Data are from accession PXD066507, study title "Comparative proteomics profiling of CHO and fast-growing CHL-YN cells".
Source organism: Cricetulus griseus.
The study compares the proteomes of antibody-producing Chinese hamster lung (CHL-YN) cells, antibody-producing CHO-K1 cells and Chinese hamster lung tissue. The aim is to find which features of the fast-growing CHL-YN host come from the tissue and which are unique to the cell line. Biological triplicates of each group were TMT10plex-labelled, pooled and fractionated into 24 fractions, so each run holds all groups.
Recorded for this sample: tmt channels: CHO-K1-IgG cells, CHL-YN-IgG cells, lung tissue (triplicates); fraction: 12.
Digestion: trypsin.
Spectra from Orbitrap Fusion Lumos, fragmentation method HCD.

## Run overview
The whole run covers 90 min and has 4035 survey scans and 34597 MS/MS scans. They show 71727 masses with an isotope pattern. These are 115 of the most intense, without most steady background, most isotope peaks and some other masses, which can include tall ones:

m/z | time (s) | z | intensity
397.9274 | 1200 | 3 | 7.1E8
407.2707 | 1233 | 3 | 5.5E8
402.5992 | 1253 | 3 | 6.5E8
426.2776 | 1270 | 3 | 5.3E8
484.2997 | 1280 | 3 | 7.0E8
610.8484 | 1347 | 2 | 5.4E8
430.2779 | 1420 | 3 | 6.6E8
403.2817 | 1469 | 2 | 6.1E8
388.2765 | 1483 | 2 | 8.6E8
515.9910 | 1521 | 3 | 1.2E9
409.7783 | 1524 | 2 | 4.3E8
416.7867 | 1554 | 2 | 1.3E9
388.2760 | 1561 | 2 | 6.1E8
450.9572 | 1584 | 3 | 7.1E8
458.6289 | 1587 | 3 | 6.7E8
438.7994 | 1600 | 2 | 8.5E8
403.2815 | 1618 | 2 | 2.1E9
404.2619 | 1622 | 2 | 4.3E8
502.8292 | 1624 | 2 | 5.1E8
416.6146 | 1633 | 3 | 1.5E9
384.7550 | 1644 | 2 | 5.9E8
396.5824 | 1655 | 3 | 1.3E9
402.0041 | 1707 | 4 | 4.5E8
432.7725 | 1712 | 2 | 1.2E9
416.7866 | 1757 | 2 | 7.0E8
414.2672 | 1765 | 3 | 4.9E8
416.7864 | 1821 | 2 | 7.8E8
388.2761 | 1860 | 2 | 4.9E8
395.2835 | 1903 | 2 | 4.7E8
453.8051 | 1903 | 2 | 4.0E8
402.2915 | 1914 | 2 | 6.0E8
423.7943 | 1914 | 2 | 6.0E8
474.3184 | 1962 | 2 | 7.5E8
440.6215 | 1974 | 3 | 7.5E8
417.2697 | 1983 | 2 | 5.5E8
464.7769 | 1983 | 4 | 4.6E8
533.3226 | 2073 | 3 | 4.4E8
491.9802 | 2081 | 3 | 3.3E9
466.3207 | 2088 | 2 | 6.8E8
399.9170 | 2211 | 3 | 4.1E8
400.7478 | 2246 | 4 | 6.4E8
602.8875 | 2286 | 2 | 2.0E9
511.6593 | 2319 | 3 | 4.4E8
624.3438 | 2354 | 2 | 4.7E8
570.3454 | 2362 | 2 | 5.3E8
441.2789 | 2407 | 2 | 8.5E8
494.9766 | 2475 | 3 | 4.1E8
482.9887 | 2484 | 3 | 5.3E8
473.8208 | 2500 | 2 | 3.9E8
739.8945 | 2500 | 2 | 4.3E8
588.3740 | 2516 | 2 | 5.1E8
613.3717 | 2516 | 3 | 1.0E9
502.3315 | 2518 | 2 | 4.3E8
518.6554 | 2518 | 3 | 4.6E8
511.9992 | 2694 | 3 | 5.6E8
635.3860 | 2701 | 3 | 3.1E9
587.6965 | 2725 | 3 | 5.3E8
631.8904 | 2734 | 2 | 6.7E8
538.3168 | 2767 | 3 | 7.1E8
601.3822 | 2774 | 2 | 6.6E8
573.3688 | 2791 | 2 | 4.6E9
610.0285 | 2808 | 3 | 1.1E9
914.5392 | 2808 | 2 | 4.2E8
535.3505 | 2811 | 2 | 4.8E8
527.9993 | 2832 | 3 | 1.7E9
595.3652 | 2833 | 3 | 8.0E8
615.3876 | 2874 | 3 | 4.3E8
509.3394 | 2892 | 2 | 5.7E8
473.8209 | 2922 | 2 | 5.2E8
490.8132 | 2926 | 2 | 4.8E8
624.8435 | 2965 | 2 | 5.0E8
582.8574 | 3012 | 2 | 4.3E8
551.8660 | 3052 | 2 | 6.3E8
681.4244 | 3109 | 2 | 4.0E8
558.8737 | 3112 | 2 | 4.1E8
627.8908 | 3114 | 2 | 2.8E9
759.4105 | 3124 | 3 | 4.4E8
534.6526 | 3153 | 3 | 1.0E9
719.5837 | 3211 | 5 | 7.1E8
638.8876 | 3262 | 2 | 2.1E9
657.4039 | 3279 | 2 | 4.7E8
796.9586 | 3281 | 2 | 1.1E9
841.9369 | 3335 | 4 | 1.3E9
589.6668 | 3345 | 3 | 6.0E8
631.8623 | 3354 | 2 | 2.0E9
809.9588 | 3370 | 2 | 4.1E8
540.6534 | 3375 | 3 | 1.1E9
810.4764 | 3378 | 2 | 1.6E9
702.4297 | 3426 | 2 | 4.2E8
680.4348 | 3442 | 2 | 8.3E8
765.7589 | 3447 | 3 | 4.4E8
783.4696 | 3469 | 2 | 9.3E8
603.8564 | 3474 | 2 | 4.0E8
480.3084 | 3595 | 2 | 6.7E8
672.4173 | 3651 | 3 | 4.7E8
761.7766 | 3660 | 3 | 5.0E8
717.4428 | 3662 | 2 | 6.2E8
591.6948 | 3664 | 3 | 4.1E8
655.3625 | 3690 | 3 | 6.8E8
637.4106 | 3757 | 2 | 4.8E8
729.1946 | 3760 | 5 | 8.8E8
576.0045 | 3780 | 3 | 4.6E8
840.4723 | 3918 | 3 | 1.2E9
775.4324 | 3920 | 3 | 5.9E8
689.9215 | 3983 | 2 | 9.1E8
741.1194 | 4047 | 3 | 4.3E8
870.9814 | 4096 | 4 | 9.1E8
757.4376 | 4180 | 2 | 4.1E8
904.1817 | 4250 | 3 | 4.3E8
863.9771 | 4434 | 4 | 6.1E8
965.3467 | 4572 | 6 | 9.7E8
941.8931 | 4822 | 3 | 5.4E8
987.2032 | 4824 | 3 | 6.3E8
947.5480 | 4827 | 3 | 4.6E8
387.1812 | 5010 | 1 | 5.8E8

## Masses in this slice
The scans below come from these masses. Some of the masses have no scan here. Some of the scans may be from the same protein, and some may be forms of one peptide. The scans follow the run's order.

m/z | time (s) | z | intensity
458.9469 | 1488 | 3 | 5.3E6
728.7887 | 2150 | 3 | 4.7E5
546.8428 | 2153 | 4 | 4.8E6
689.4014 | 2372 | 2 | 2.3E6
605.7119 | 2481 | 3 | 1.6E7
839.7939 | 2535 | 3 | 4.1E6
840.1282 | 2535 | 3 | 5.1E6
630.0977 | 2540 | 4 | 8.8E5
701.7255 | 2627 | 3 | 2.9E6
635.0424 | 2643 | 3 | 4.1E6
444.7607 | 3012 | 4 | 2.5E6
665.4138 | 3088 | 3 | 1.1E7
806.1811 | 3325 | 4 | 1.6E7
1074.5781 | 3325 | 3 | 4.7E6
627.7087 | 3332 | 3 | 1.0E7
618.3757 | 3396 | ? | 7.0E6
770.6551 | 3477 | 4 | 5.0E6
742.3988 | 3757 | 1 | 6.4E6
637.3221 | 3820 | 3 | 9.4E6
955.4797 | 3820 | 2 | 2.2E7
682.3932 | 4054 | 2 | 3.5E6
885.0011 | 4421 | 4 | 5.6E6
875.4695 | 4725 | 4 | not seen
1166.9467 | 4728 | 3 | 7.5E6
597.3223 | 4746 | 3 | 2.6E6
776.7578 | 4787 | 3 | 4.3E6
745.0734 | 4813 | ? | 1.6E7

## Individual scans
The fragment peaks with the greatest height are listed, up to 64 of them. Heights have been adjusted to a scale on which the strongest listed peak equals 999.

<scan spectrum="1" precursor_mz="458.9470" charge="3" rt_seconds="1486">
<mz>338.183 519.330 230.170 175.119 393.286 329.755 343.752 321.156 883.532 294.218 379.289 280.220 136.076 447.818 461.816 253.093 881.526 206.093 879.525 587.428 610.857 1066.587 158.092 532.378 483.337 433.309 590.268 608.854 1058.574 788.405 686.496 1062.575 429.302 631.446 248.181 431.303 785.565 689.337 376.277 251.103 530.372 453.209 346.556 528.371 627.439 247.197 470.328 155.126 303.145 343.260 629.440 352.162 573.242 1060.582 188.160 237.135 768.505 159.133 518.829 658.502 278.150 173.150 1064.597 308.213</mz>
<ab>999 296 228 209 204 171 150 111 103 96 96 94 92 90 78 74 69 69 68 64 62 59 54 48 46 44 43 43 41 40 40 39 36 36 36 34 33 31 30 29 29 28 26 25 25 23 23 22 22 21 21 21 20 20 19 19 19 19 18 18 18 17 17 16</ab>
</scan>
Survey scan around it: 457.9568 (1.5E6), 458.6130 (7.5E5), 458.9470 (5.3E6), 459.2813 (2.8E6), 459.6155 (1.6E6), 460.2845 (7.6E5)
Annotated peaks: 338.183: y2, 519.330: b5++, 230.170: cleaved tag, 175.119: y1, 393.286: b3++, 343.752: b2++, 321.156: y2-NH3, 294.218: b1++, 136.076: imm Y, 461.816: b4++, 253.093: HD internal, 587.428: b1, 158.092: y1-NH3, 590.268: y4, 788.405: y6, 686.496: b2, 785.565: b3, 689.337: y5, 453.209: y3, 352.162: VHD internal, 573.242: y4-NH3, 237.135: VH internal, 658.502: a2
Suggested sequence: (+229.16)-K(+229.16)VVHDYR
Match confidence: 0.99
Other possibilities: -

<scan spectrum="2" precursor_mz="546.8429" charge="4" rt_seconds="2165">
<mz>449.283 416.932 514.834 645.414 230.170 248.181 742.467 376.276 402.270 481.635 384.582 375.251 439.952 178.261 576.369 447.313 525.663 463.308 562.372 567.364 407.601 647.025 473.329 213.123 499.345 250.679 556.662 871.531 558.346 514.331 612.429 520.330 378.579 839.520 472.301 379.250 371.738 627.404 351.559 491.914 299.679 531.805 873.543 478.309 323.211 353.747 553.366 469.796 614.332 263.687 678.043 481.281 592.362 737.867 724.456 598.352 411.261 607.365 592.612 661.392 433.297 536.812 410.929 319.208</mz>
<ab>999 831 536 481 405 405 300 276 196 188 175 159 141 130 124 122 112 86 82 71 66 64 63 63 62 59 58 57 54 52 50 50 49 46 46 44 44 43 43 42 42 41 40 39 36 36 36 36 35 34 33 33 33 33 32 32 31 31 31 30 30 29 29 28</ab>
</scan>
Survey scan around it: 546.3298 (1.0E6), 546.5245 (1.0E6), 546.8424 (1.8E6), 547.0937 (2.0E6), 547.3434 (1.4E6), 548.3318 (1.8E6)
Annotated peaks: 449.283: b8+++, 416.932: b7+++, 645.414: y4, 230.170: cleaved tag, 742.467: y5, 376.276: y1, 481.635: b9+++, 384.582: b6+++, 576.369: b6++, 447.313: y2, 567.364: b6-H2O++, 839.520: y6, 371.738: y5++, 627.404: y4-H2O, 351.559: b5+++, 299.679: b3++, 478.309: b4++, 323.211: y4++, 469.796: b4-NH3++, 724.456: y5-H2O, 598.352: b3, 411.261: y6-H2O++, 319.208: b4+++
Suggested sequence: (+229.16)-RPDK(+229.16)PVPPPPPTAK(+229.16)
Match confidence: 0.99
Other possibilities: -

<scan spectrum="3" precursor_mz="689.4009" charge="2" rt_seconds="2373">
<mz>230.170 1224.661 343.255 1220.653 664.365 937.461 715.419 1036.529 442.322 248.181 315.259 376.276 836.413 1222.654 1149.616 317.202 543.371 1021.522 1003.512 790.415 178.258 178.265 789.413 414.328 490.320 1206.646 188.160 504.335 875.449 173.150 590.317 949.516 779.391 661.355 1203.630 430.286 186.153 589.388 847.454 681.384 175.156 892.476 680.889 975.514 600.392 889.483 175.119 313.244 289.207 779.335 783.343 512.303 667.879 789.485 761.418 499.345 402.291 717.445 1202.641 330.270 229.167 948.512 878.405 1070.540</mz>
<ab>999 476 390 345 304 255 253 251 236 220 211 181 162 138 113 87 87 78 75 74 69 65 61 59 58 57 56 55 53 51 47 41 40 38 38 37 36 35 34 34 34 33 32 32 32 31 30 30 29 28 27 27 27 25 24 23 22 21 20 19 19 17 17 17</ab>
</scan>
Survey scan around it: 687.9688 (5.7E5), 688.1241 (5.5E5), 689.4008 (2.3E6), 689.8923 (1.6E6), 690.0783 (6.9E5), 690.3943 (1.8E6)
Annotated peaks: 230.170: cleaved tag, 376.276: y1, 317.202: b1, 789.413: b5, 490.320: y2, 590.317: b3, 661.355: b4, 430.286: b2, 589.388: y3, 681.384: precursor-NH3++ M+1, 680.889: precursor-NH3++, 289.207: a1, 761.418: a5, 402.291: a2, 717.445: y4, 948.512: y6
Suggested sequence: (+229.16)-SIC(+57.02)AQVNK(+229.16)
Match confidence: 0.90
Other possibilities: -

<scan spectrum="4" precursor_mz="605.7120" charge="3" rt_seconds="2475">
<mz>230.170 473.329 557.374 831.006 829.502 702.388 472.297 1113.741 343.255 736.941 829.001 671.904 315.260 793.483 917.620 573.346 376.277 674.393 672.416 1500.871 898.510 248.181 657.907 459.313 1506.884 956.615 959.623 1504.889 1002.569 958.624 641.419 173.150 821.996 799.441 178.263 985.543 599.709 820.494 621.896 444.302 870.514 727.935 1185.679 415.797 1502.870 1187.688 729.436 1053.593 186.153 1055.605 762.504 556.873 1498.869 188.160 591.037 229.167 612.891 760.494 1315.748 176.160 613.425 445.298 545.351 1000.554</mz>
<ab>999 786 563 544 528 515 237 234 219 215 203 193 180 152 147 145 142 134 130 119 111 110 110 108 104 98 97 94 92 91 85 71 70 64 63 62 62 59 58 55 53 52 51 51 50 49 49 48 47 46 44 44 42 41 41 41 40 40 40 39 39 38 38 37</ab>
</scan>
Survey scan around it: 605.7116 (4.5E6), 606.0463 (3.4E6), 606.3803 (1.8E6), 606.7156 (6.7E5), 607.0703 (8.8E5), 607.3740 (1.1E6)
Annotated peaks: 230.170: cleaved tag, 473.329: y2, 557.374: y6++, 702.388: b4, 472.297: b2, 1113.741: y6, 343.255: b1, 736.941: y9++, 671.904: b8++, 315.260: a1, 917.620: y4, 573.346: b3, 376.277: y1, 674.393: a4, 672.416: y8++, 898.510: b6, 459.313: y4++, 641.419: PVSK(+229.16) internal, 799.441: b5, 985.543: b7, 599.709: precursor-H2O+++, 621.896: y7++, 444.302: a2, 870.514: a6, 727.935: y9-H2O++, 415.797: y3++, 612.891: y7-H2O++, 445.298: SK(+229.16) internal, 545.351: a3
Suggested sequence: (+229.16)-IETEPVSK(+229.16)PK(+229.16)
Match confidence: 0.99
Other possibilities: -

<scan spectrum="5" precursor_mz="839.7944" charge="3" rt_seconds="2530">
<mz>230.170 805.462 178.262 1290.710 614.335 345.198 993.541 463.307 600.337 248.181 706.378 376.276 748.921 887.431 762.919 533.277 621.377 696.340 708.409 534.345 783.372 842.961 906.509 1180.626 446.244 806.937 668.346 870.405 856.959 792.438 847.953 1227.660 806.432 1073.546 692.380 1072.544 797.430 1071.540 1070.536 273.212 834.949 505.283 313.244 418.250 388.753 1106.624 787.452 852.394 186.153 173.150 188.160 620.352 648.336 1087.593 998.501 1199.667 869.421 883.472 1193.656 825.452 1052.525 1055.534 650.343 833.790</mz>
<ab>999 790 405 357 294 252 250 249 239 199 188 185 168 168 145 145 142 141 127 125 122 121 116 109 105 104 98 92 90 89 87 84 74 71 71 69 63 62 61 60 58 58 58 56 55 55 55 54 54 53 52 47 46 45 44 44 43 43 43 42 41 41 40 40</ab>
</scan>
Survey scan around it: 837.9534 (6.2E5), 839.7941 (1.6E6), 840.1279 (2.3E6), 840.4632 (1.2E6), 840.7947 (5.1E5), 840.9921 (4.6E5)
Annotated peaks: 230.170: cleaved tag, 805.462: y6, 1290.710: y11, 614.335: b7++, 345.198: b1, 993.541: y8, 463.307: y2, 706.378: b9++, 376.276: y1, 762.919: b10++, 533.277: b3, 621.377: y4, 696.340: b4, 708.409: y5, 534.345: y3, 783.372: b5, 906.509: y7, 446.244: b2, 806.937: b11++ M+1, 668.346: a4, 870.405: b6, 856.959: b12++, 847.953: b12-H2O++, 1227.660: b7, 806.432: b11++, 797.430: b11-H2O++, 505.283: a3, 418.250: a2, 1106.624: y9, 787.452: y6-H2O, 852.394: b6-H2O, 1199.667: a7, 1193.656: y10, 833.790: precursor-H2O+++
Suggested sequence: (+229.16)-DTSYSSK(+229.16)PSLSTPSSASK(+229.16)
Match confidence: 0.99
Other possibilities: -

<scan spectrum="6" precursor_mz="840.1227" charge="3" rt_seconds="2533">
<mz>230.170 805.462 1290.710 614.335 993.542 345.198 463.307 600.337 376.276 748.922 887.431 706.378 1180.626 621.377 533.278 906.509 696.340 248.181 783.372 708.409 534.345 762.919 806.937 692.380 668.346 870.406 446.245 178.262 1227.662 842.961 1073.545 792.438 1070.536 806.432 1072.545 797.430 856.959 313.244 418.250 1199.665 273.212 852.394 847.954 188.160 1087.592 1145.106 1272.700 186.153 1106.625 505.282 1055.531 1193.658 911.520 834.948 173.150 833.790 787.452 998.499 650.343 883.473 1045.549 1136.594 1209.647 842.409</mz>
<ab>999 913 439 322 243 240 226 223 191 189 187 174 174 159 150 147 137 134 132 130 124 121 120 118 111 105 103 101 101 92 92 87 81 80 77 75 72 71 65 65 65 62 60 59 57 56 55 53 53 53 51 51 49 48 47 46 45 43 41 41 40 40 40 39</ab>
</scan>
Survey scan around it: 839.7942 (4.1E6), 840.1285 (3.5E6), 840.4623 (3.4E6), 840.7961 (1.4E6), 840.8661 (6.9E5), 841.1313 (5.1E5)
Annotated peaks: 230.170: cleaved tag, 805.462: y6, 1290.710: y11, 614.335: b7++, 993.542: y8, 345.198: b1, 463.307: y2, 376.276: y1, 706.378: b9++, 621.377: y4, 533.278: b3, 906.509: y7, 696.340: b4, 783.372: b5, 708.409: y5, 534.345: y3, 762.919: b10++, 806.937: b11++ M+1, 668.346: a4, 870.406: b6, 446.245: b2, 1227.662: b7, 806.432: b11++, 797.430: b11-H2O++, 856.959: b12++, 418.250: a2, 1199.665: a7, 852.394: b6-H2O, 847.954: b12-H2O++, 1272.700: y11-H2O, 1106.625: y9, 505.282: a3, 1193.658: y10, 911.520: y14++, 833.790: precursor-H2O+++, 787.452: y6-H2O, 1209.647: b7-H2O, 842.409: a6
Suggested sequence: (+229.16)-DTSYSSK(+229.16)PSLSTPSSASK(+229.16) at M+1
Match confidence: 0.90
Other possibilities: -

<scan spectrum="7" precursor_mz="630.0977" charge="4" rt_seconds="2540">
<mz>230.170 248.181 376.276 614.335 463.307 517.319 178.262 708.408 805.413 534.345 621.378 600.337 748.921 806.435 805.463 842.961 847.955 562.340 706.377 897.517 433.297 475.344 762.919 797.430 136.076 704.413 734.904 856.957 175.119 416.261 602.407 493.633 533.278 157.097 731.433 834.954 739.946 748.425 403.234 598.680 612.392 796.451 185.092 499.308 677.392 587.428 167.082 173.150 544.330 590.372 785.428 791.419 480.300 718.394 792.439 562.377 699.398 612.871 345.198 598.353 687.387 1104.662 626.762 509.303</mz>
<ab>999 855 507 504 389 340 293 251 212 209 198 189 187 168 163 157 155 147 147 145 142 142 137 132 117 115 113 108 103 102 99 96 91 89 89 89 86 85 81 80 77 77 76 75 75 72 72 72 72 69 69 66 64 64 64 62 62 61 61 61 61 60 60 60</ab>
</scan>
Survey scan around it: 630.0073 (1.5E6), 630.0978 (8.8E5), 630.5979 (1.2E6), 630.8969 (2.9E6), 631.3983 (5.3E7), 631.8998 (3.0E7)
Same neutral mass as scan 5, at another charge and at about the same time. The peaks in common include that scan's b11++, b12++, y1, y2, y3, y4, y5 and y6.
Annotated peaks: 230.170: cleaved tag, 376.276: y1, 614.335: b7++, 463.307: y2, 517.319: y3-NH3, 708.408: y5, 534.345: y3, 621.378: y4, 806.435: b11++, 805.463: y6, 847.955: b12-H2O++, 706.377: b9++, 762.919: b10++, 797.430: b11-H2O++, 136.076: imm Y, 856.957: b12++, 533.278: b3, 403.234: y6++, 345.198: b1
Suggested sequence: (+229.16)-DTSYSSK(+229.16)PSLSTPSSASK(+229.16)
Match confidence: 0.99
Other possibilities: -

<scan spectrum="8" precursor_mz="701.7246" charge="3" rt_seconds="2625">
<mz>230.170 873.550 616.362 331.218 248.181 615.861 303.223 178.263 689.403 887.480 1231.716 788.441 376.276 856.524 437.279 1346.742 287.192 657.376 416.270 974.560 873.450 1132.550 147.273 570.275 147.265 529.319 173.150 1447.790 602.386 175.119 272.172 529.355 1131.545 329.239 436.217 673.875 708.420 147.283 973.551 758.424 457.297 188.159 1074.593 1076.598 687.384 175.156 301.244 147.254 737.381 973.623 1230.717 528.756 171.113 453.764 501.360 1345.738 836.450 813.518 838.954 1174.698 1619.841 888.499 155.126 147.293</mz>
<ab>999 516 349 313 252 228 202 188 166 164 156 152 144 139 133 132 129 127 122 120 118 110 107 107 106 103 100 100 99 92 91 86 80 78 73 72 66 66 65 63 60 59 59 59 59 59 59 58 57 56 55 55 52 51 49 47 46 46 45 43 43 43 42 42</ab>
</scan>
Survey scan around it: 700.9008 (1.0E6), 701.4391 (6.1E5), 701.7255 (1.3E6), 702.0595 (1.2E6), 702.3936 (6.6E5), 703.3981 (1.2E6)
Annotated peaks: 230.170: cleaved tag, 873.550: y5, 331.218: b1, 615.861: y9++, 303.223: a1, 856.524: y5-NH3, 437.279: y5++, 657.376: b4, 873.450: b6, 1132.550: b9 M+1, 529.319: b3, 602.386: PFK(+229.16) internal, 175.119: y1, 272.172: y2, 1131.545: b9, 758.424: b5, 1230.717: y9, 1345.738: y10
Suggested sequence: (+229.16)-TPTQTN(+0.98)GSNVPFK(+229.16)PR
Match confidence: 0.99
Other possibilities: -

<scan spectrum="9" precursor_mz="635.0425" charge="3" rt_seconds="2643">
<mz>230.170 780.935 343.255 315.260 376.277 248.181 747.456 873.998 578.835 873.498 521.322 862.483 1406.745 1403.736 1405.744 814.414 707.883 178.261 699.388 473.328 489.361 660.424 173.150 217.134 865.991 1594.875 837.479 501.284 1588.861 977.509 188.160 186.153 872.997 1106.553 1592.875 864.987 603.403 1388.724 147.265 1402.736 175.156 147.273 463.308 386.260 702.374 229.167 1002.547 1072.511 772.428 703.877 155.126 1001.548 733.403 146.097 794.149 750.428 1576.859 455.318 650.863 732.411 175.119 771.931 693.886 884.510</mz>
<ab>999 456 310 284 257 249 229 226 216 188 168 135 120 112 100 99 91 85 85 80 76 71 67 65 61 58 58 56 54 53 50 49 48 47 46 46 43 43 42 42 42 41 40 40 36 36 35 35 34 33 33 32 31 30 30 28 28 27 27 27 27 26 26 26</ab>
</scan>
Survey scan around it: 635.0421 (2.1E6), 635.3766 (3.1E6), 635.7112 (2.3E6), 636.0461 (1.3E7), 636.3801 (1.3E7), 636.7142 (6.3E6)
Annotated peaks: 230.170: cleaved tag, 780.935: y10++, 343.255: b1, 315.260: a1, 376.277: y1, 747.456: y5, 578.835: b6++, 521.322: b5++, 862.483: y6, 814.414: PK(+229.16)EDD internal, 707.883: b9++, 699.388: PK(+229.16)ED internal, 489.361: y2, 660.424: y4, 977.509: y7, 1106.553: y8, 603.403: y3, 772.428: y10-NH3++, 455.318: PK(+229.16) internal, 650.863: b8++, 732.411: y9++, 771.931: y10-H2O++
Suggested sequence: (+229.16)-LPK(+229.16)EDDSGNLK(+229.16)
Match confidence: 0.99
Other possibilities: -

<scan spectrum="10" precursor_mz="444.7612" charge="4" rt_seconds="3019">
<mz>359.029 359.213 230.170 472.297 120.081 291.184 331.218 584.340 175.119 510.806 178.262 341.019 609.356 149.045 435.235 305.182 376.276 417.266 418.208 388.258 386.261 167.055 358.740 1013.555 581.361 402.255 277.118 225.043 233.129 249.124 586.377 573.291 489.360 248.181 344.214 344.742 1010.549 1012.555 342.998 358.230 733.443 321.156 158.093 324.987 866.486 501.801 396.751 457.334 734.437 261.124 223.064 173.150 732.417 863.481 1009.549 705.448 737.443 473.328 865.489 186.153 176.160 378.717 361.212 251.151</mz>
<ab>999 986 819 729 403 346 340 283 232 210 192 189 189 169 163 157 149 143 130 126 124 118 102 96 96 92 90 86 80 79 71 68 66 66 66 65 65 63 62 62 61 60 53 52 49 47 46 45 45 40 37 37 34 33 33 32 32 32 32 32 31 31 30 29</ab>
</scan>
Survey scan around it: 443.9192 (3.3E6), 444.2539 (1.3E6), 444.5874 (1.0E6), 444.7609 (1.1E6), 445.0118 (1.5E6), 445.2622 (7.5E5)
Annotated peaks: 359.213: b1, 230.170: cleaved tag, 472.297: b2, 120.081: imm F, 331.218: a1, 584.340: y7++, 175.119: y1, 510.806: y6++, 609.356: b3, 435.235: y3, 305.182: b3++, 418.208: y3-NH3, 581.361: a3, 277.118: FE internal, 233.129: PY-CO internal, 249.124: FE-CO internal, 586.377: EVK(+229.16) internal, 733.443: FEVK(+229.16) internal, 321.156: y2-NH3, 158.093: y1-NH3, 501.801: y6-H2O++, 396.751: y4++, 457.334: VK(+229.16) internal, 261.124: PY internal, 378.717: b4++, 251.151: LH internal
Suggested sequence: (+229.16)-ELHFEVK(+229.16)PYR
Match confidence: 0.99
Other possibilities: -

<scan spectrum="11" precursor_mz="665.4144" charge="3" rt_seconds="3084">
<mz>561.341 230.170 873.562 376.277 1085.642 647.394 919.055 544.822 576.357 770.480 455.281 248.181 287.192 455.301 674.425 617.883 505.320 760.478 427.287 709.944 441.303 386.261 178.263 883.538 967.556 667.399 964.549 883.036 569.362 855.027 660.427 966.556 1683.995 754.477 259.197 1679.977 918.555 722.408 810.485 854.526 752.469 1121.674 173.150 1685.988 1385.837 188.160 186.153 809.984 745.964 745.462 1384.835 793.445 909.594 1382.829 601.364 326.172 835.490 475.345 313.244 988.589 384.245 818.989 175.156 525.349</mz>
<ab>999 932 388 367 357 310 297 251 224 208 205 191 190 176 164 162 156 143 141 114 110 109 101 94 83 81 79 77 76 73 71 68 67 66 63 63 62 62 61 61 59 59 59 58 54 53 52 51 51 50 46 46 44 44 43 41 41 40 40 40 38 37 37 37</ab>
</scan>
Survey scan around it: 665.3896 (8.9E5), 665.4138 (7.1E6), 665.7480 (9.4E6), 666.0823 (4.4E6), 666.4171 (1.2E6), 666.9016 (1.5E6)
Annotated peaks: 561.341: b7++, 230.170: cleaved tag, 873.562: y6, 376.277: y1, 1085.642: y8, 647.394: y4, 576.357: y3, 770.480: y10++, 455.281: b3, 287.192: b1, 455.301: b5++, 674.425: b9++, 617.883: b8++, 505.320: y2, 760.478: y5, 427.287: a3, 709.944: b10++, 667.399: PK(+229.16)PD internal, 855.027: y12++ M+1, 259.197: a1, 810.485: b12++ M+1, 854.526: y12++, 1121.674: b7, 809.984: b12++, 745.964: b11++ M+1, 745.462: b11++, 909.594: b5, 326.172: PDL internal, 835.490: PAPK(+229.16)PD internal, 988.589: y7, 384.245: b2
Suggested sequence: (+229.16)-GPAPK(+229.16)PDLLAAEK(+229.16)
Match confidence: 0.99
Other possibilities: -

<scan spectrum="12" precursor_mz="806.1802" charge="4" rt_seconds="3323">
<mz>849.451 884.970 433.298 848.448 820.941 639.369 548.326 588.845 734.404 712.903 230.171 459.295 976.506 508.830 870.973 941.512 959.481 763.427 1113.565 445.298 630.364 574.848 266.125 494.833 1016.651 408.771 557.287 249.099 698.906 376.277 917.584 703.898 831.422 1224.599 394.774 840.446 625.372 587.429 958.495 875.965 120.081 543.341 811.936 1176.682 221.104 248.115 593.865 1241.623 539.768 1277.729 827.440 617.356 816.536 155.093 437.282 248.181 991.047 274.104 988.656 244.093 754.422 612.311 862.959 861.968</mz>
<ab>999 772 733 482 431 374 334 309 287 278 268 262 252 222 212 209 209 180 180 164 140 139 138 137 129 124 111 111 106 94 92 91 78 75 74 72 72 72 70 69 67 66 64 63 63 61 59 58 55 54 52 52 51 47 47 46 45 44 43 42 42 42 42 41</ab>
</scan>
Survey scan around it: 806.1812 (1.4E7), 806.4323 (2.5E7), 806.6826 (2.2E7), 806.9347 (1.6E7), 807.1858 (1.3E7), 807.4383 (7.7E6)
Annotated peaks: 849.451: b11++, 884.970: b12++, 433.298: y2, 848.448: y5, 820.941: b10++, 639.369: b7++, 548.326: y3, 588.845: b6++, 734.404: y4, 712.903: b8++, 230.171: cleaved tag, 459.295: b4++, 976.506: y6, 508.830: b5++, 941.512: b13++, 959.481: y6-NH3, 763.427: b9++, 1113.565: y7, 630.364: b7-H2O++, 266.125: QH internal, 1016.651: b5, 408.771: b3++, 557.287: y7++, 376.277: y1, 917.584: b4, 703.898: b8-H2O++, 831.422: y5-NH3, 1224.599: y8-NH3, 840.446: b11-H2O++, 587.429: b1, 958.495: y6-H2O, 875.965: b12-H2O++, 120.081: imm F, 811.936: b10-H2O++, 1176.682: b6, 1241.623: y8, 1277.729: b7, 816.536: b3, 991.047: b14++, 274.104: TDG internal, 988.656: a5, 244.093: DGA internal, 754.422: b9-H2O++, 612.311: y8-H2O++
Suggested sequence: (+229.16)-K(+229.16)TQTVC(+57.02)TFTDGALVQHQNWDGK(+229.16)
Match confidence: 0.99
Other possibilities: -

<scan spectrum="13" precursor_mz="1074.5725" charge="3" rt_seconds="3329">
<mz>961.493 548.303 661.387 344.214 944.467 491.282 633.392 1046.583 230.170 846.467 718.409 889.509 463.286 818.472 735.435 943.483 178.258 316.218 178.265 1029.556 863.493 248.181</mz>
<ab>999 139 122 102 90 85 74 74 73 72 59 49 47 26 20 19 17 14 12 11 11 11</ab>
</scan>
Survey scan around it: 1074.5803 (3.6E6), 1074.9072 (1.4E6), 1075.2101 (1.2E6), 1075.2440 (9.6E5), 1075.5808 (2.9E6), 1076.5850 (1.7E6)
Annotated peaks: 230.170: cleaved tag
Suggested sequence: (+229.16)-K(+229.16)TQTVC(+57.02)TFTDGALVQHQNWDGK(+229.16)
Match confidence: 0.60
Other possibilities: -

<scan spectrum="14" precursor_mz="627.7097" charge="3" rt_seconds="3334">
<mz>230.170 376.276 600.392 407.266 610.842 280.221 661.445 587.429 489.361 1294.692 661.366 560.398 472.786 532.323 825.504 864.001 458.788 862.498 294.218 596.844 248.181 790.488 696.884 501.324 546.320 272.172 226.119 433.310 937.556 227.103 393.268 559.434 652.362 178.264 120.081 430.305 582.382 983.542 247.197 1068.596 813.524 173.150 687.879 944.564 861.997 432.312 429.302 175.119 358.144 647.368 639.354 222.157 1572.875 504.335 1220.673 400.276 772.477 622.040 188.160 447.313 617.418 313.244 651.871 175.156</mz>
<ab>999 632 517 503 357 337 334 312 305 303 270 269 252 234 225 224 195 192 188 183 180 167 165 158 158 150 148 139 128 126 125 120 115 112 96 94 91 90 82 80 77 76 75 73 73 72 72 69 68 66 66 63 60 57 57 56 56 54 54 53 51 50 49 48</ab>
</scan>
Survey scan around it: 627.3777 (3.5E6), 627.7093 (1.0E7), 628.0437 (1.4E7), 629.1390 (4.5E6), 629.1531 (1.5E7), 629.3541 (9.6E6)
Annotated peaks: 230.170: cleaved tag, 376.276: y1, 407.266: b3++, 610.842: b6++, 661.445: y4, 587.429: b1, 489.361: y2, 1294.692: y9, 661.366: b7++, 560.398: y3, 472.786: b4++, 294.218: b1++, 790.488: y5, 696.884: b8++, 546.320: b5++, 937.556: y6, 227.103: PE internal, 559.434: a1, 652.362: b7-H2O++, 120.081: imm F, 1068.596: y7, 813.524: b3, 687.879: b8-H2O++, 944.564: b4, 358.144: PEM internal, 1220.673: b6, 772.477: y5-H2O, 622.040: precursor-NH3+++
Suggested sequence: (+229.16)-K(+229.16)PEMFETAIK(+229.16)
Match confidence: 0.99
Other possibilities: -

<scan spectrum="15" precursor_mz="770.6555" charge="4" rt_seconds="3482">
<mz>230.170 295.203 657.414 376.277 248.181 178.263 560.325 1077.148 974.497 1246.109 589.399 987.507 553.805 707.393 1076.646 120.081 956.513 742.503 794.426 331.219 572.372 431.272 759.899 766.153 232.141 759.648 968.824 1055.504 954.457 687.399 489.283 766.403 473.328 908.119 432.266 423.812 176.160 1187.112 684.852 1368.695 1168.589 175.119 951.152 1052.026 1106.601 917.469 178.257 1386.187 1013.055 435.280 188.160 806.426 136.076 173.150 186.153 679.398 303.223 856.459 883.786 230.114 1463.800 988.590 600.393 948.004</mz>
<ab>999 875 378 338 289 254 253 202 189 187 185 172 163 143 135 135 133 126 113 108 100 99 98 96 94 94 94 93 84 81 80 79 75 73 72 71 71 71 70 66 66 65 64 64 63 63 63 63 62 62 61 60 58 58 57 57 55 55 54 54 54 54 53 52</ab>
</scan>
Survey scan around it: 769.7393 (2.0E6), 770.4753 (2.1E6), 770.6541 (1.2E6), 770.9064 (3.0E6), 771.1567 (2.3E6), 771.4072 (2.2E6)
Annotated peaks: 230.170: cleaved tag, 295.203: y3++, 657.414: LGEK(+229.16) internal, 376.277: y1, 560.325: b3, 1246.109: b18++, 589.399: y3, 987.507: b13++, 553.805: y8++, 707.393: b4, 120.081: imm F, 956.513: y13++, 794.426: b5, 331.219: b1, 572.372: y3-NH3, 766.153: precursor-H2O++++, 1055.504: b7, 954.457: b6, 687.399: y4-NH3, 489.283: y7++, 766.403: precursor-NH3++++, 432.266: b2, 1187.112: y17++, 684.852: y10++, 1368.695: y10, 1168.589: b8, 1052.026: b14++, 1106.601: y8, 1013.055: y14++, 679.398: a4, 303.223: a1, 856.459: b11++, 230.114: TQ internal, 948.004: y13-NH3++
Suggested sequence: (+229.16)-TTQFSC(+57.02)TLGEK(+229.16)FDETTADGRK(+229.16)
Match confidence: 0.99
Other possibilities: -

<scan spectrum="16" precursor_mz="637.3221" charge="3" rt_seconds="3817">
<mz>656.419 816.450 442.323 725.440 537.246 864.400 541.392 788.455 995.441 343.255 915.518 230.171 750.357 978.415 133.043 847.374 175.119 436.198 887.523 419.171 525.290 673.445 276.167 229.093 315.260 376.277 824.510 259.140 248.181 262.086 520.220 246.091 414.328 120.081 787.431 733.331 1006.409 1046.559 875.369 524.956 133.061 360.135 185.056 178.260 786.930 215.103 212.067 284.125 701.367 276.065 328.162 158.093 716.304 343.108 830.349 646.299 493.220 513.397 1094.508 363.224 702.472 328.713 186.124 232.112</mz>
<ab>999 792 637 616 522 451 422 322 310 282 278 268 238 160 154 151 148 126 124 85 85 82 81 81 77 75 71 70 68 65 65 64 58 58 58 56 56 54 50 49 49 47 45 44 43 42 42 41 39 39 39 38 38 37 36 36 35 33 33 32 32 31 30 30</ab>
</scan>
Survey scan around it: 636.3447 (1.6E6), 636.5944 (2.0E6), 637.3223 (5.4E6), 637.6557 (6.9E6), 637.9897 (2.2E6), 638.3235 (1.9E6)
Annotated peaks: 656.419: b4, 816.450: b5, 442.323: b2, 537.246: y4, 864.400: y7, 541.392: b3, 788.455: a5, 995.441: y8, 343.255: b1, 915.518: b6, 230.171: cleaved tag, 750.357: y6, 978.415: y8-NH3, 133.043: imm C(cam), 847.374: y7-NH3, 175.119: y1, 436.198: y3, 887.523: a6, 419.171: y3-NH3, 276.167: y2, 229.093: NN internal, 315.260: a1, 259.140: y2-NH3, 262.086: TC(+57.02) internal, 520.220: y4-NH3, 246.091: MN internal, 414.328: a2, 733.331: y6-NH3, 1046.559: b7, 360.135: MNN internal, 215.103: VD internal, 276.065: DC(+57.02) internal, 328.162: NNV internal, 158.093: y1-NH3, 513.397: a3, 1094.508: y9
Suggested sequence: (+229.16)-LVVDC(+57.02)VMNNVTC(+57.02)TR
Match confidence: 0.99
Other possibilities: -

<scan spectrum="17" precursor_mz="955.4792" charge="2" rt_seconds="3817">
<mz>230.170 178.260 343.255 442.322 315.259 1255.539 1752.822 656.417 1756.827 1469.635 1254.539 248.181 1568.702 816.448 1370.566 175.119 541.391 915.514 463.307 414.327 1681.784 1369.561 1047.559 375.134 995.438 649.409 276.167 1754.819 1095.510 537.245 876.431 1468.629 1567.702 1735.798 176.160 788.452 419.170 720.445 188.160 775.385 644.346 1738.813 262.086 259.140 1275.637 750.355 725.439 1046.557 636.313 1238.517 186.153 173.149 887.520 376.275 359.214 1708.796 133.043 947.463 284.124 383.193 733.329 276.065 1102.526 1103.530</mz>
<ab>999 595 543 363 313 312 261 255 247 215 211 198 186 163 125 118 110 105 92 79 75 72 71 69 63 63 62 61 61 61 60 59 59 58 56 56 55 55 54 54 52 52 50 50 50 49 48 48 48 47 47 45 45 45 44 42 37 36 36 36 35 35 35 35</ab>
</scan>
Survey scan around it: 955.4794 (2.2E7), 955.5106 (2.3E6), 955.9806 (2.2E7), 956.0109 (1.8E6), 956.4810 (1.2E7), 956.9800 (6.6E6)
The same neutral mass as scan 16, in a different charge state and at about the same time. Recurring here: scan 16's b5, b6, b7, y1, y2, y4, y6 and y8.
Annotated peaks: 230.170: cleaved tag, 343.255: b1, 442.322: b2, 315.259: a1, 1255.539: y10 M+1, 656.417: b4, 1254.539: y10, 816.448: b5, 175.119: y1, 541.391: b3, 915.514: b6, 414.327: a2, 1369.561: y11, 375.134: VDC(+57.02) internal, 995.438: y8, 276.167: y2, 537.245: y4, 1468.629: y12, 1567.702: y13, 788.452: a5, 419.170: y3-NH3, 259.140: y2-NH3, 750.355: y6, 1046.557: b7, 636.313: y5, 887.520: a6, 133.043: imm C(cam), 733.329: y6-NH3
Suggested sequence: (+229.16)-LVVDC(+57.02)VMNNVTC(+57.02)TR
Match confidence: 0.99
Other possibilities: -

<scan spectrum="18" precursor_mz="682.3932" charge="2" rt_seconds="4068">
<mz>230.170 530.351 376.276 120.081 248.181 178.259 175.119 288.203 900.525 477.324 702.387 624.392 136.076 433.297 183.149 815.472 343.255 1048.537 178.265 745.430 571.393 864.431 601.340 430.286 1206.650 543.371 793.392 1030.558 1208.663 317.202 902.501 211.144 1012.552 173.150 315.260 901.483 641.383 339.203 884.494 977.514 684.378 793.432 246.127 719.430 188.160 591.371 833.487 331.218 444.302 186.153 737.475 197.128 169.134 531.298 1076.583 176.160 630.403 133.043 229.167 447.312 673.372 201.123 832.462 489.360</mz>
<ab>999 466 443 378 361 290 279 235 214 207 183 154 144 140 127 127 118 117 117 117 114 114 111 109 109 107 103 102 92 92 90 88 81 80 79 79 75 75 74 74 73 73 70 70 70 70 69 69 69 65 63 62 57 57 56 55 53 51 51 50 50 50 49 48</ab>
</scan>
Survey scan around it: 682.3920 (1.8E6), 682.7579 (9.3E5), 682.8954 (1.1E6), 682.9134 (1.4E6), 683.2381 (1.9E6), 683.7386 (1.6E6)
Annotated peaks: 230.170: cleaved tag, 120.081: imm F, 175.119: y1, 815.472: y7-H2O, 571.393: y5, 864.431: b6, 793.392: b5, 1030.558: y9-NH3, 317.202: b1, 977.514: b7, 833.487: y7, 531.298: b3
Suggested sequence: (+229.16)-SVDFDALLVR
Match confidence: 0.95
Other possibilities: -

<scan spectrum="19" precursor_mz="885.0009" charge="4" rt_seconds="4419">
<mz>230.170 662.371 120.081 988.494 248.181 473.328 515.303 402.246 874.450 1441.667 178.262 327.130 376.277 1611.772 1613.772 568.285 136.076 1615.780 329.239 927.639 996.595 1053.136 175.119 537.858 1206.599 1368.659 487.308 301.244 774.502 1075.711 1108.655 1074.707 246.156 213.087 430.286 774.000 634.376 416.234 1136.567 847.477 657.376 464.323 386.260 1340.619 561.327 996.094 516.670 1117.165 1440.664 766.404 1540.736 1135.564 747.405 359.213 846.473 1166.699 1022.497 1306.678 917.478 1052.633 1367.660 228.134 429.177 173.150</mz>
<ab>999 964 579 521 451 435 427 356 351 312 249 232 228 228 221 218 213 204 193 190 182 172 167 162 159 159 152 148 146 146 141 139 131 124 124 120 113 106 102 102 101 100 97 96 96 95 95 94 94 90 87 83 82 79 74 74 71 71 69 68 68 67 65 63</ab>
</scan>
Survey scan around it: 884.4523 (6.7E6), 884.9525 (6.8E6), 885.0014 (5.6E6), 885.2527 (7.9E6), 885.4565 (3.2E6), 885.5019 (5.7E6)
Annotated peaks: 230.170: cleaved tag, 662.371: b4, 120.081: imm F, 988.494: b7, 473.328: y2, 515.303: b3, 874.450: b6, 327.130: PDN internal, 376.277: y1, 927.639: y4, 996.595: y11++ M+1, 537.858: y5++, 1206.599: b9, 487.308: a3, 774.502: y7++ M+1, 1075.711: y5 M+1, 1074.707: y5, 213.087: PD internal, 774.000: y7++, 634.376: a4, 416.234: b2, 1136.567: b8 M+1, 464.323: y4++, 996.094: y11++, 1135.564: b8, 359.213: b1, 1052.633: y12++, 228.134: VQ internal
Suggested sequence: (+229.16)-EGVFPDNFAVQISELDK(+229.16)DFPK(+229.16)PK(+229.16)
Match confidence: 0.99
Other possibilities: -
Probable co-eluting peptide: (+229.16)-VTMWVFEEDIGGR (2+, m/z 884.45): 175.119: y1, 402.246: y4, 430.286: b2, 561.327: b3, 747.405: b4, 846.473: b5

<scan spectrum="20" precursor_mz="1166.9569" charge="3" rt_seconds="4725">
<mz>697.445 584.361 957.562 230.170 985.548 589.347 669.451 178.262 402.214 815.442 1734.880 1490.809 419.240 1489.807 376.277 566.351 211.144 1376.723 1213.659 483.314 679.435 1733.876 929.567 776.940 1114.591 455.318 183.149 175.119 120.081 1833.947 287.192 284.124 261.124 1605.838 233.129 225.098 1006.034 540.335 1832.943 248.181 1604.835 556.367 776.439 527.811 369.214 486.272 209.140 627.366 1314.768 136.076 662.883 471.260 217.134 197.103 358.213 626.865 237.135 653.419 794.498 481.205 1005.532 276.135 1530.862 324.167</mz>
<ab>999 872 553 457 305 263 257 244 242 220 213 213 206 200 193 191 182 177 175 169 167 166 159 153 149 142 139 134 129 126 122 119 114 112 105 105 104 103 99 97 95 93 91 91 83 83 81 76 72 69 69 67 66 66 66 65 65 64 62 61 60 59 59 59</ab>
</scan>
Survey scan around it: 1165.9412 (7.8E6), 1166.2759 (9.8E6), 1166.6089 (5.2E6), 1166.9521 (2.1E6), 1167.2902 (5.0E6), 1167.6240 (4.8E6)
Annotated peaks: 697.445: b5, 584.361: b4, 957.562: b7, 230.170: cleaved tag, 985.548: y9, 589.347: y5, 669.451: a5, 402.214: y3-NH3, 815.442: y7, 1734.880: y15 M+1, 1490.809: y13 M+1, 419.240: y3, 1489.807: y13, 566.351: b4-H2O, 211.144: IP internal, 1376.723: y12, 1213.659: y11, 483.314: b3, 679.435: b5-H2O, 1733.876: y15, 929.567: a7, 1114.591: y10, 455.318: a3, 183.149: IP-CO internal, 175.119: y1, 120.081: imm F, 1833.947: y16 M+1, 287.192: b1, 284.124: PEG internal, 261.124: PY internal, 1605.838: y14 M+1, 233.129: PY-CO internal, 225.098: SH internal, 1006.034: b16++ M+1, 1832.943: y16, 1604.835: y14, 556.367: a4, 486.272: PLFQ internal, 209.140: HV-CO internal, 1314.768: b10, 136.076: imm Y, 471.260: IPYP internal, 197.103: SH-CO internal, 358.213: PLF internal, 237.135: HV internal, 794.498: b6, 481.205: HVED internal, 1005.532: b16++, 276.135: FQ internal, 324.167: SHV internal
Suggested sequence: (+229.16)-GPVTIPYPLFQSHVEDLYVEGLPEGIPFR
Match confidence: 0.99
Other possibilities: -

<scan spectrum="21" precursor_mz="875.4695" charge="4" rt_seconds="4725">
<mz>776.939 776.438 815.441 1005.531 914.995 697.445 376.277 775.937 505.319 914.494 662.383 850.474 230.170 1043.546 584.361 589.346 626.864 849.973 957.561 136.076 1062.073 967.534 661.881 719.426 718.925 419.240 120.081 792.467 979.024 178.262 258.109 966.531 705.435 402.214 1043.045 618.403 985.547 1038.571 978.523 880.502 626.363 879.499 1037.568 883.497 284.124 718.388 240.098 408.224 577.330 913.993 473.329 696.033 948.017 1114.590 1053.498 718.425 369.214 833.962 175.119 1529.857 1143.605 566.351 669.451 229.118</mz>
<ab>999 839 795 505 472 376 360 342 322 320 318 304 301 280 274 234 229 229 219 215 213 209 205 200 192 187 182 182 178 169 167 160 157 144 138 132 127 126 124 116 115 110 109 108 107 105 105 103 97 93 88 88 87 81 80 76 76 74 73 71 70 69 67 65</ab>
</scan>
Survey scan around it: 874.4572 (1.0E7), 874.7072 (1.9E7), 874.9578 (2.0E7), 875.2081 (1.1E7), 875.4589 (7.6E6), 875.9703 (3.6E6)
The same neutral mass as scan 20, in a different charge state and at about the same time. Recurring here: that scan's b7, b16++, y1, y3, y5, y7, y9 and y10.
Annotated peaks: 815.441: y7, 1005.531: b16++, 697.445: b5, 230.170: cleaved tag, 584.361: b4, 589.346: y5, 957.561: b7, 136.076: imm Y, 1062.073: b17++, 967.534: y9-H2O, 419.240: y3, 120.081: imm F, 402.214: y3-NH3, 985.547: y9, 883.497: b14++, 284.124: PEG internal, 718.388: y6, 408.224: y7++, 948.017: b15++, 1114.590: y10, 833.962: b13++, 175.119: y1, 1529.857: b12, 1143.605: b18++, 566.351: b4-H2O, 669.451: a5
Suggested sequence: (+229.16)-GPVTIPYPLFQSHVEDLYVEGLPEGIPFR
Match confidence: 0.99
Other possibilities: -
Probable co-eluting peptide: (+229.16)-EK(+229.16)LC(+57.02)YVALDFEQEMATAASSSSLEK(+229.16) (4+, m/z 874.46): 376.277: y1, 505.319: y2, 618.403: y3, 705.435: y4, 792.467: y5, 879.499: y6, 966.531: y7, 1037.568: y8

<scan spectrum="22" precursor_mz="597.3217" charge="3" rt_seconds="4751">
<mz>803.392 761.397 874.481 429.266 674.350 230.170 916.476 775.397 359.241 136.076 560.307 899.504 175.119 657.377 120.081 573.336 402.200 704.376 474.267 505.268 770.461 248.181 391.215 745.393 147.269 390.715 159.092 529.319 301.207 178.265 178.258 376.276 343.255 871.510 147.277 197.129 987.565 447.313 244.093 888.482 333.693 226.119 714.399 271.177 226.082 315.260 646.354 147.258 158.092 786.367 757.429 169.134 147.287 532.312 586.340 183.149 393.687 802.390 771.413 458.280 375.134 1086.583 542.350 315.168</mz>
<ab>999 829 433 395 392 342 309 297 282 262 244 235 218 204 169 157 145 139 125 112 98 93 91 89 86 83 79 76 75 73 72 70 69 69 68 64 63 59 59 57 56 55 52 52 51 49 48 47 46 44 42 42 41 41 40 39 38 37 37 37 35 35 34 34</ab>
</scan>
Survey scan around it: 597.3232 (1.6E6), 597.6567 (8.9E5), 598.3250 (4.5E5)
Annotated peaks: 803.392: b5, 761.397: y7, 874.481: y8, 429.266: b2, 674.350: b4, 230.170: cleaved tag, 916.476: b6, 775.397: a5, 359.241: y3, 560.307: b3, 175.119: y1, 573.336: y5, 704.376: y6, 474.267: y4, 301.207: b1, 987.565: y9, 244.093: NE internal, 888.482: a6, 271.177: y2-NH3, 226.082: NE-H2O internal, 646.354: a4, 158.092: y1-NH3, 786.367: b5-NH3, 532.312: a3, 375.134: MNE internal, 1086.583: b8
Suggested sequence: (+229.16)-AQMNELLGMVDALR
Match confidence: 0.99
Other possibilities: -

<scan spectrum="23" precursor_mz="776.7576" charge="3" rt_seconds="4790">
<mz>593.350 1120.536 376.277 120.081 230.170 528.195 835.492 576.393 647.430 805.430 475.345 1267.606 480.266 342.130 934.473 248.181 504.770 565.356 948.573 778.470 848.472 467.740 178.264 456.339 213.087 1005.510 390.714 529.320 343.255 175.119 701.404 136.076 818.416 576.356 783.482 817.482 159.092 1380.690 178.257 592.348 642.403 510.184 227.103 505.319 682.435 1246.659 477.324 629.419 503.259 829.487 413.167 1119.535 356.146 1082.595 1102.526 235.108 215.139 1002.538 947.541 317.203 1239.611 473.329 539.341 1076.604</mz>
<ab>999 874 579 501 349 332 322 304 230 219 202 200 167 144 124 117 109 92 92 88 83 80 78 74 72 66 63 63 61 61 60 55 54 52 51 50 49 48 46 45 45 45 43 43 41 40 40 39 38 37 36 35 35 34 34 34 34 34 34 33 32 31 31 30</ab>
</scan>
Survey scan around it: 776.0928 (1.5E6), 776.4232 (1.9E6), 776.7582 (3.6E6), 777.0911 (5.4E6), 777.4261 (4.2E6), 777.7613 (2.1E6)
Annotated peaks: 593.350: b3, 1120.536: b8, 376.277: y1, 120.081: imm F, 230.170: cleaved tag, 528.195: PDEAD internal, 835.492: y6, 576.393: y3, 647.430: y4, 805.430: b5, 475.345: y2, 1267.606: b9, 480.266: b2, 342.130: PDE internal, 934.473: b6, 565.356: a3, 948.573: y7, 778.470: y5, 213.087: PD internal, 1005.510: b7, 136.076: imm Y, 817.482: y6-H2O, 1380.690: b10, 629.419: y4-H2O, 413.167: PDEA internal, 1102.526: b8-H2O, 317.203: b1, 1239.611: a9
Suggested sequence: (+229.16)-SYIPDEADFLLGMATVK(+229.16)
Match confidence: 0.99
Other possibilities: -

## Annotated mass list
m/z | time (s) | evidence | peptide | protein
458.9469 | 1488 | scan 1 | (+229.16)-K(+229.16)VVHDYR | Sideroflexin-1 (A0A061ICT4)
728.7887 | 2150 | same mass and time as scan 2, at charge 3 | (+229.16)-RPDK(+229.16)PVPPPPPTAK(+229.16) | Cd2ap
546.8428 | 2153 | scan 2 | (+229.16)-RPDK(+229.16)PVPPPPPTAK(+229.16) | Cd2ap
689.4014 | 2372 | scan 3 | (+229.16)-SIC(+57.02)AQVNK(+229.16) | Casp8
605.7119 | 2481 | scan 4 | (+229.16)-IETEPVSK(+229.16)PK(+229.16) | Cd2ap
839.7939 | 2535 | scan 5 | (+229.16)-DTSYSSK(+229.16)PSLSTPSSASK(+229.16) | Cd2ap
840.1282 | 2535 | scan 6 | (+229.16)-DTSYSSK(+229.16)PSLSTPSSASK(+229.16) at M+1 | Cd2ap
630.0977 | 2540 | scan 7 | (+229.16)-DTSYSSK(+229.16)PSLSTPSSASK(+229.16) | Cd2ap
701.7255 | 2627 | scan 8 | (+229.16)-TPTQTN(+0.98)GSNVPFK(+229.16)PR | Gtf2i
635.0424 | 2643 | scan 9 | (+229.16)-LPK(+229.16)EDDSGNLK(+229.16) | Cd2ap
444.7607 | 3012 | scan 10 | (+229.16)-ELHFEVK(+229.16)PYR | Casp8
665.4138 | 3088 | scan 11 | (+229.16)-GPAPK(+229.16)PDLLAAEK(+229.16) | Cd2ap
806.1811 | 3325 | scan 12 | (+229.16)-K(+229.16)TQTVC(+57.02)TFTDGALVQHQNWDGK(+229.16) | Fabp5
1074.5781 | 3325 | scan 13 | (+229.16)-K(+229.16)TQTVC(+57.02)TFTDGALVQHQNWDGK(+229.16) (uncertain) | Fabp5, if the peptide is right
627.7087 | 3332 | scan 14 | (+229.16)-K(+229.16)PEMFETAIK(+229.16) | Gtf2i
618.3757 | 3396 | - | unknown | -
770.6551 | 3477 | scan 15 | (+229.16)-TTQFSC(+57.02)TLGEK(+229.16)FDETTADGRK(+229.16) | Fabp5
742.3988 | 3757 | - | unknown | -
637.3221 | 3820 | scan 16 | (+229.16)-LVVDC(+57.02)VMNNVTC(+57.02)TR | Fabp5
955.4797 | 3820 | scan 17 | (+229.16)-LVVDC(+57.02)VMNNVTC(+57.02)TR | Fabp5
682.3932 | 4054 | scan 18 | (+229.16)-SVDFDALLVR | Cd2ap
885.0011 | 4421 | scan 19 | (+229.16)-EGVFPDNFAVQISELDK(+229.16)DFPK(+229.16)PK(+229.16) | Cd2ap
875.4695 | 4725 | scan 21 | (+229.16)-GPVTIPYPLFQSHVEDLYVEGLPEGIPFR | Gtf2i
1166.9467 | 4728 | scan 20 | (+229.16)-GPVTIPYPLFQSHVEDLYVEGLPEGIPFR | Gtf2i
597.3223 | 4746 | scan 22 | (+229.16)-AQMNELLGMVDALR | Cd2ap
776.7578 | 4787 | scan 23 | (+229.16)-SYIPDEADFLLGMATVK(+229.16) | Casp8
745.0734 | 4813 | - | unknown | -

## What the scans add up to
- Scans 2, 4, 5, 6, 7, 9, 11, 18, 19 and 22: 8 peptides of SH3 domain-containing kinase-binding protein 1 (Cd2ap, A0A8C2QK57). These scans cover residues 317-339, 347-359, 412-425, 437-446, 458-467, 521-531, 538-555 and 586-599 of its 637 residues.
- Scans 3, 10 and 23: 3 peptides of Caspase-8 (Casp8, B2CMK5). These scans cover residues 163-170, 279-288 and 393-409 of its 481 residues.
- Scans 8, 14, 20 and 21: 3 peptides of General transcription factor II-I (Gtf2i, A0A9J7JN83). These scans cover residues 382-410, 704-718 and 808-817 of its 999 residues.
- Scans 12, 15, 16 and 17: 3 peptides of Fatty acid-binding protein 5 isoform X2 (Fabp5, A0A3L7I907). These scans cover residues 62-103 and 116-129 of its 135 residues. Scan 13 may belong here too.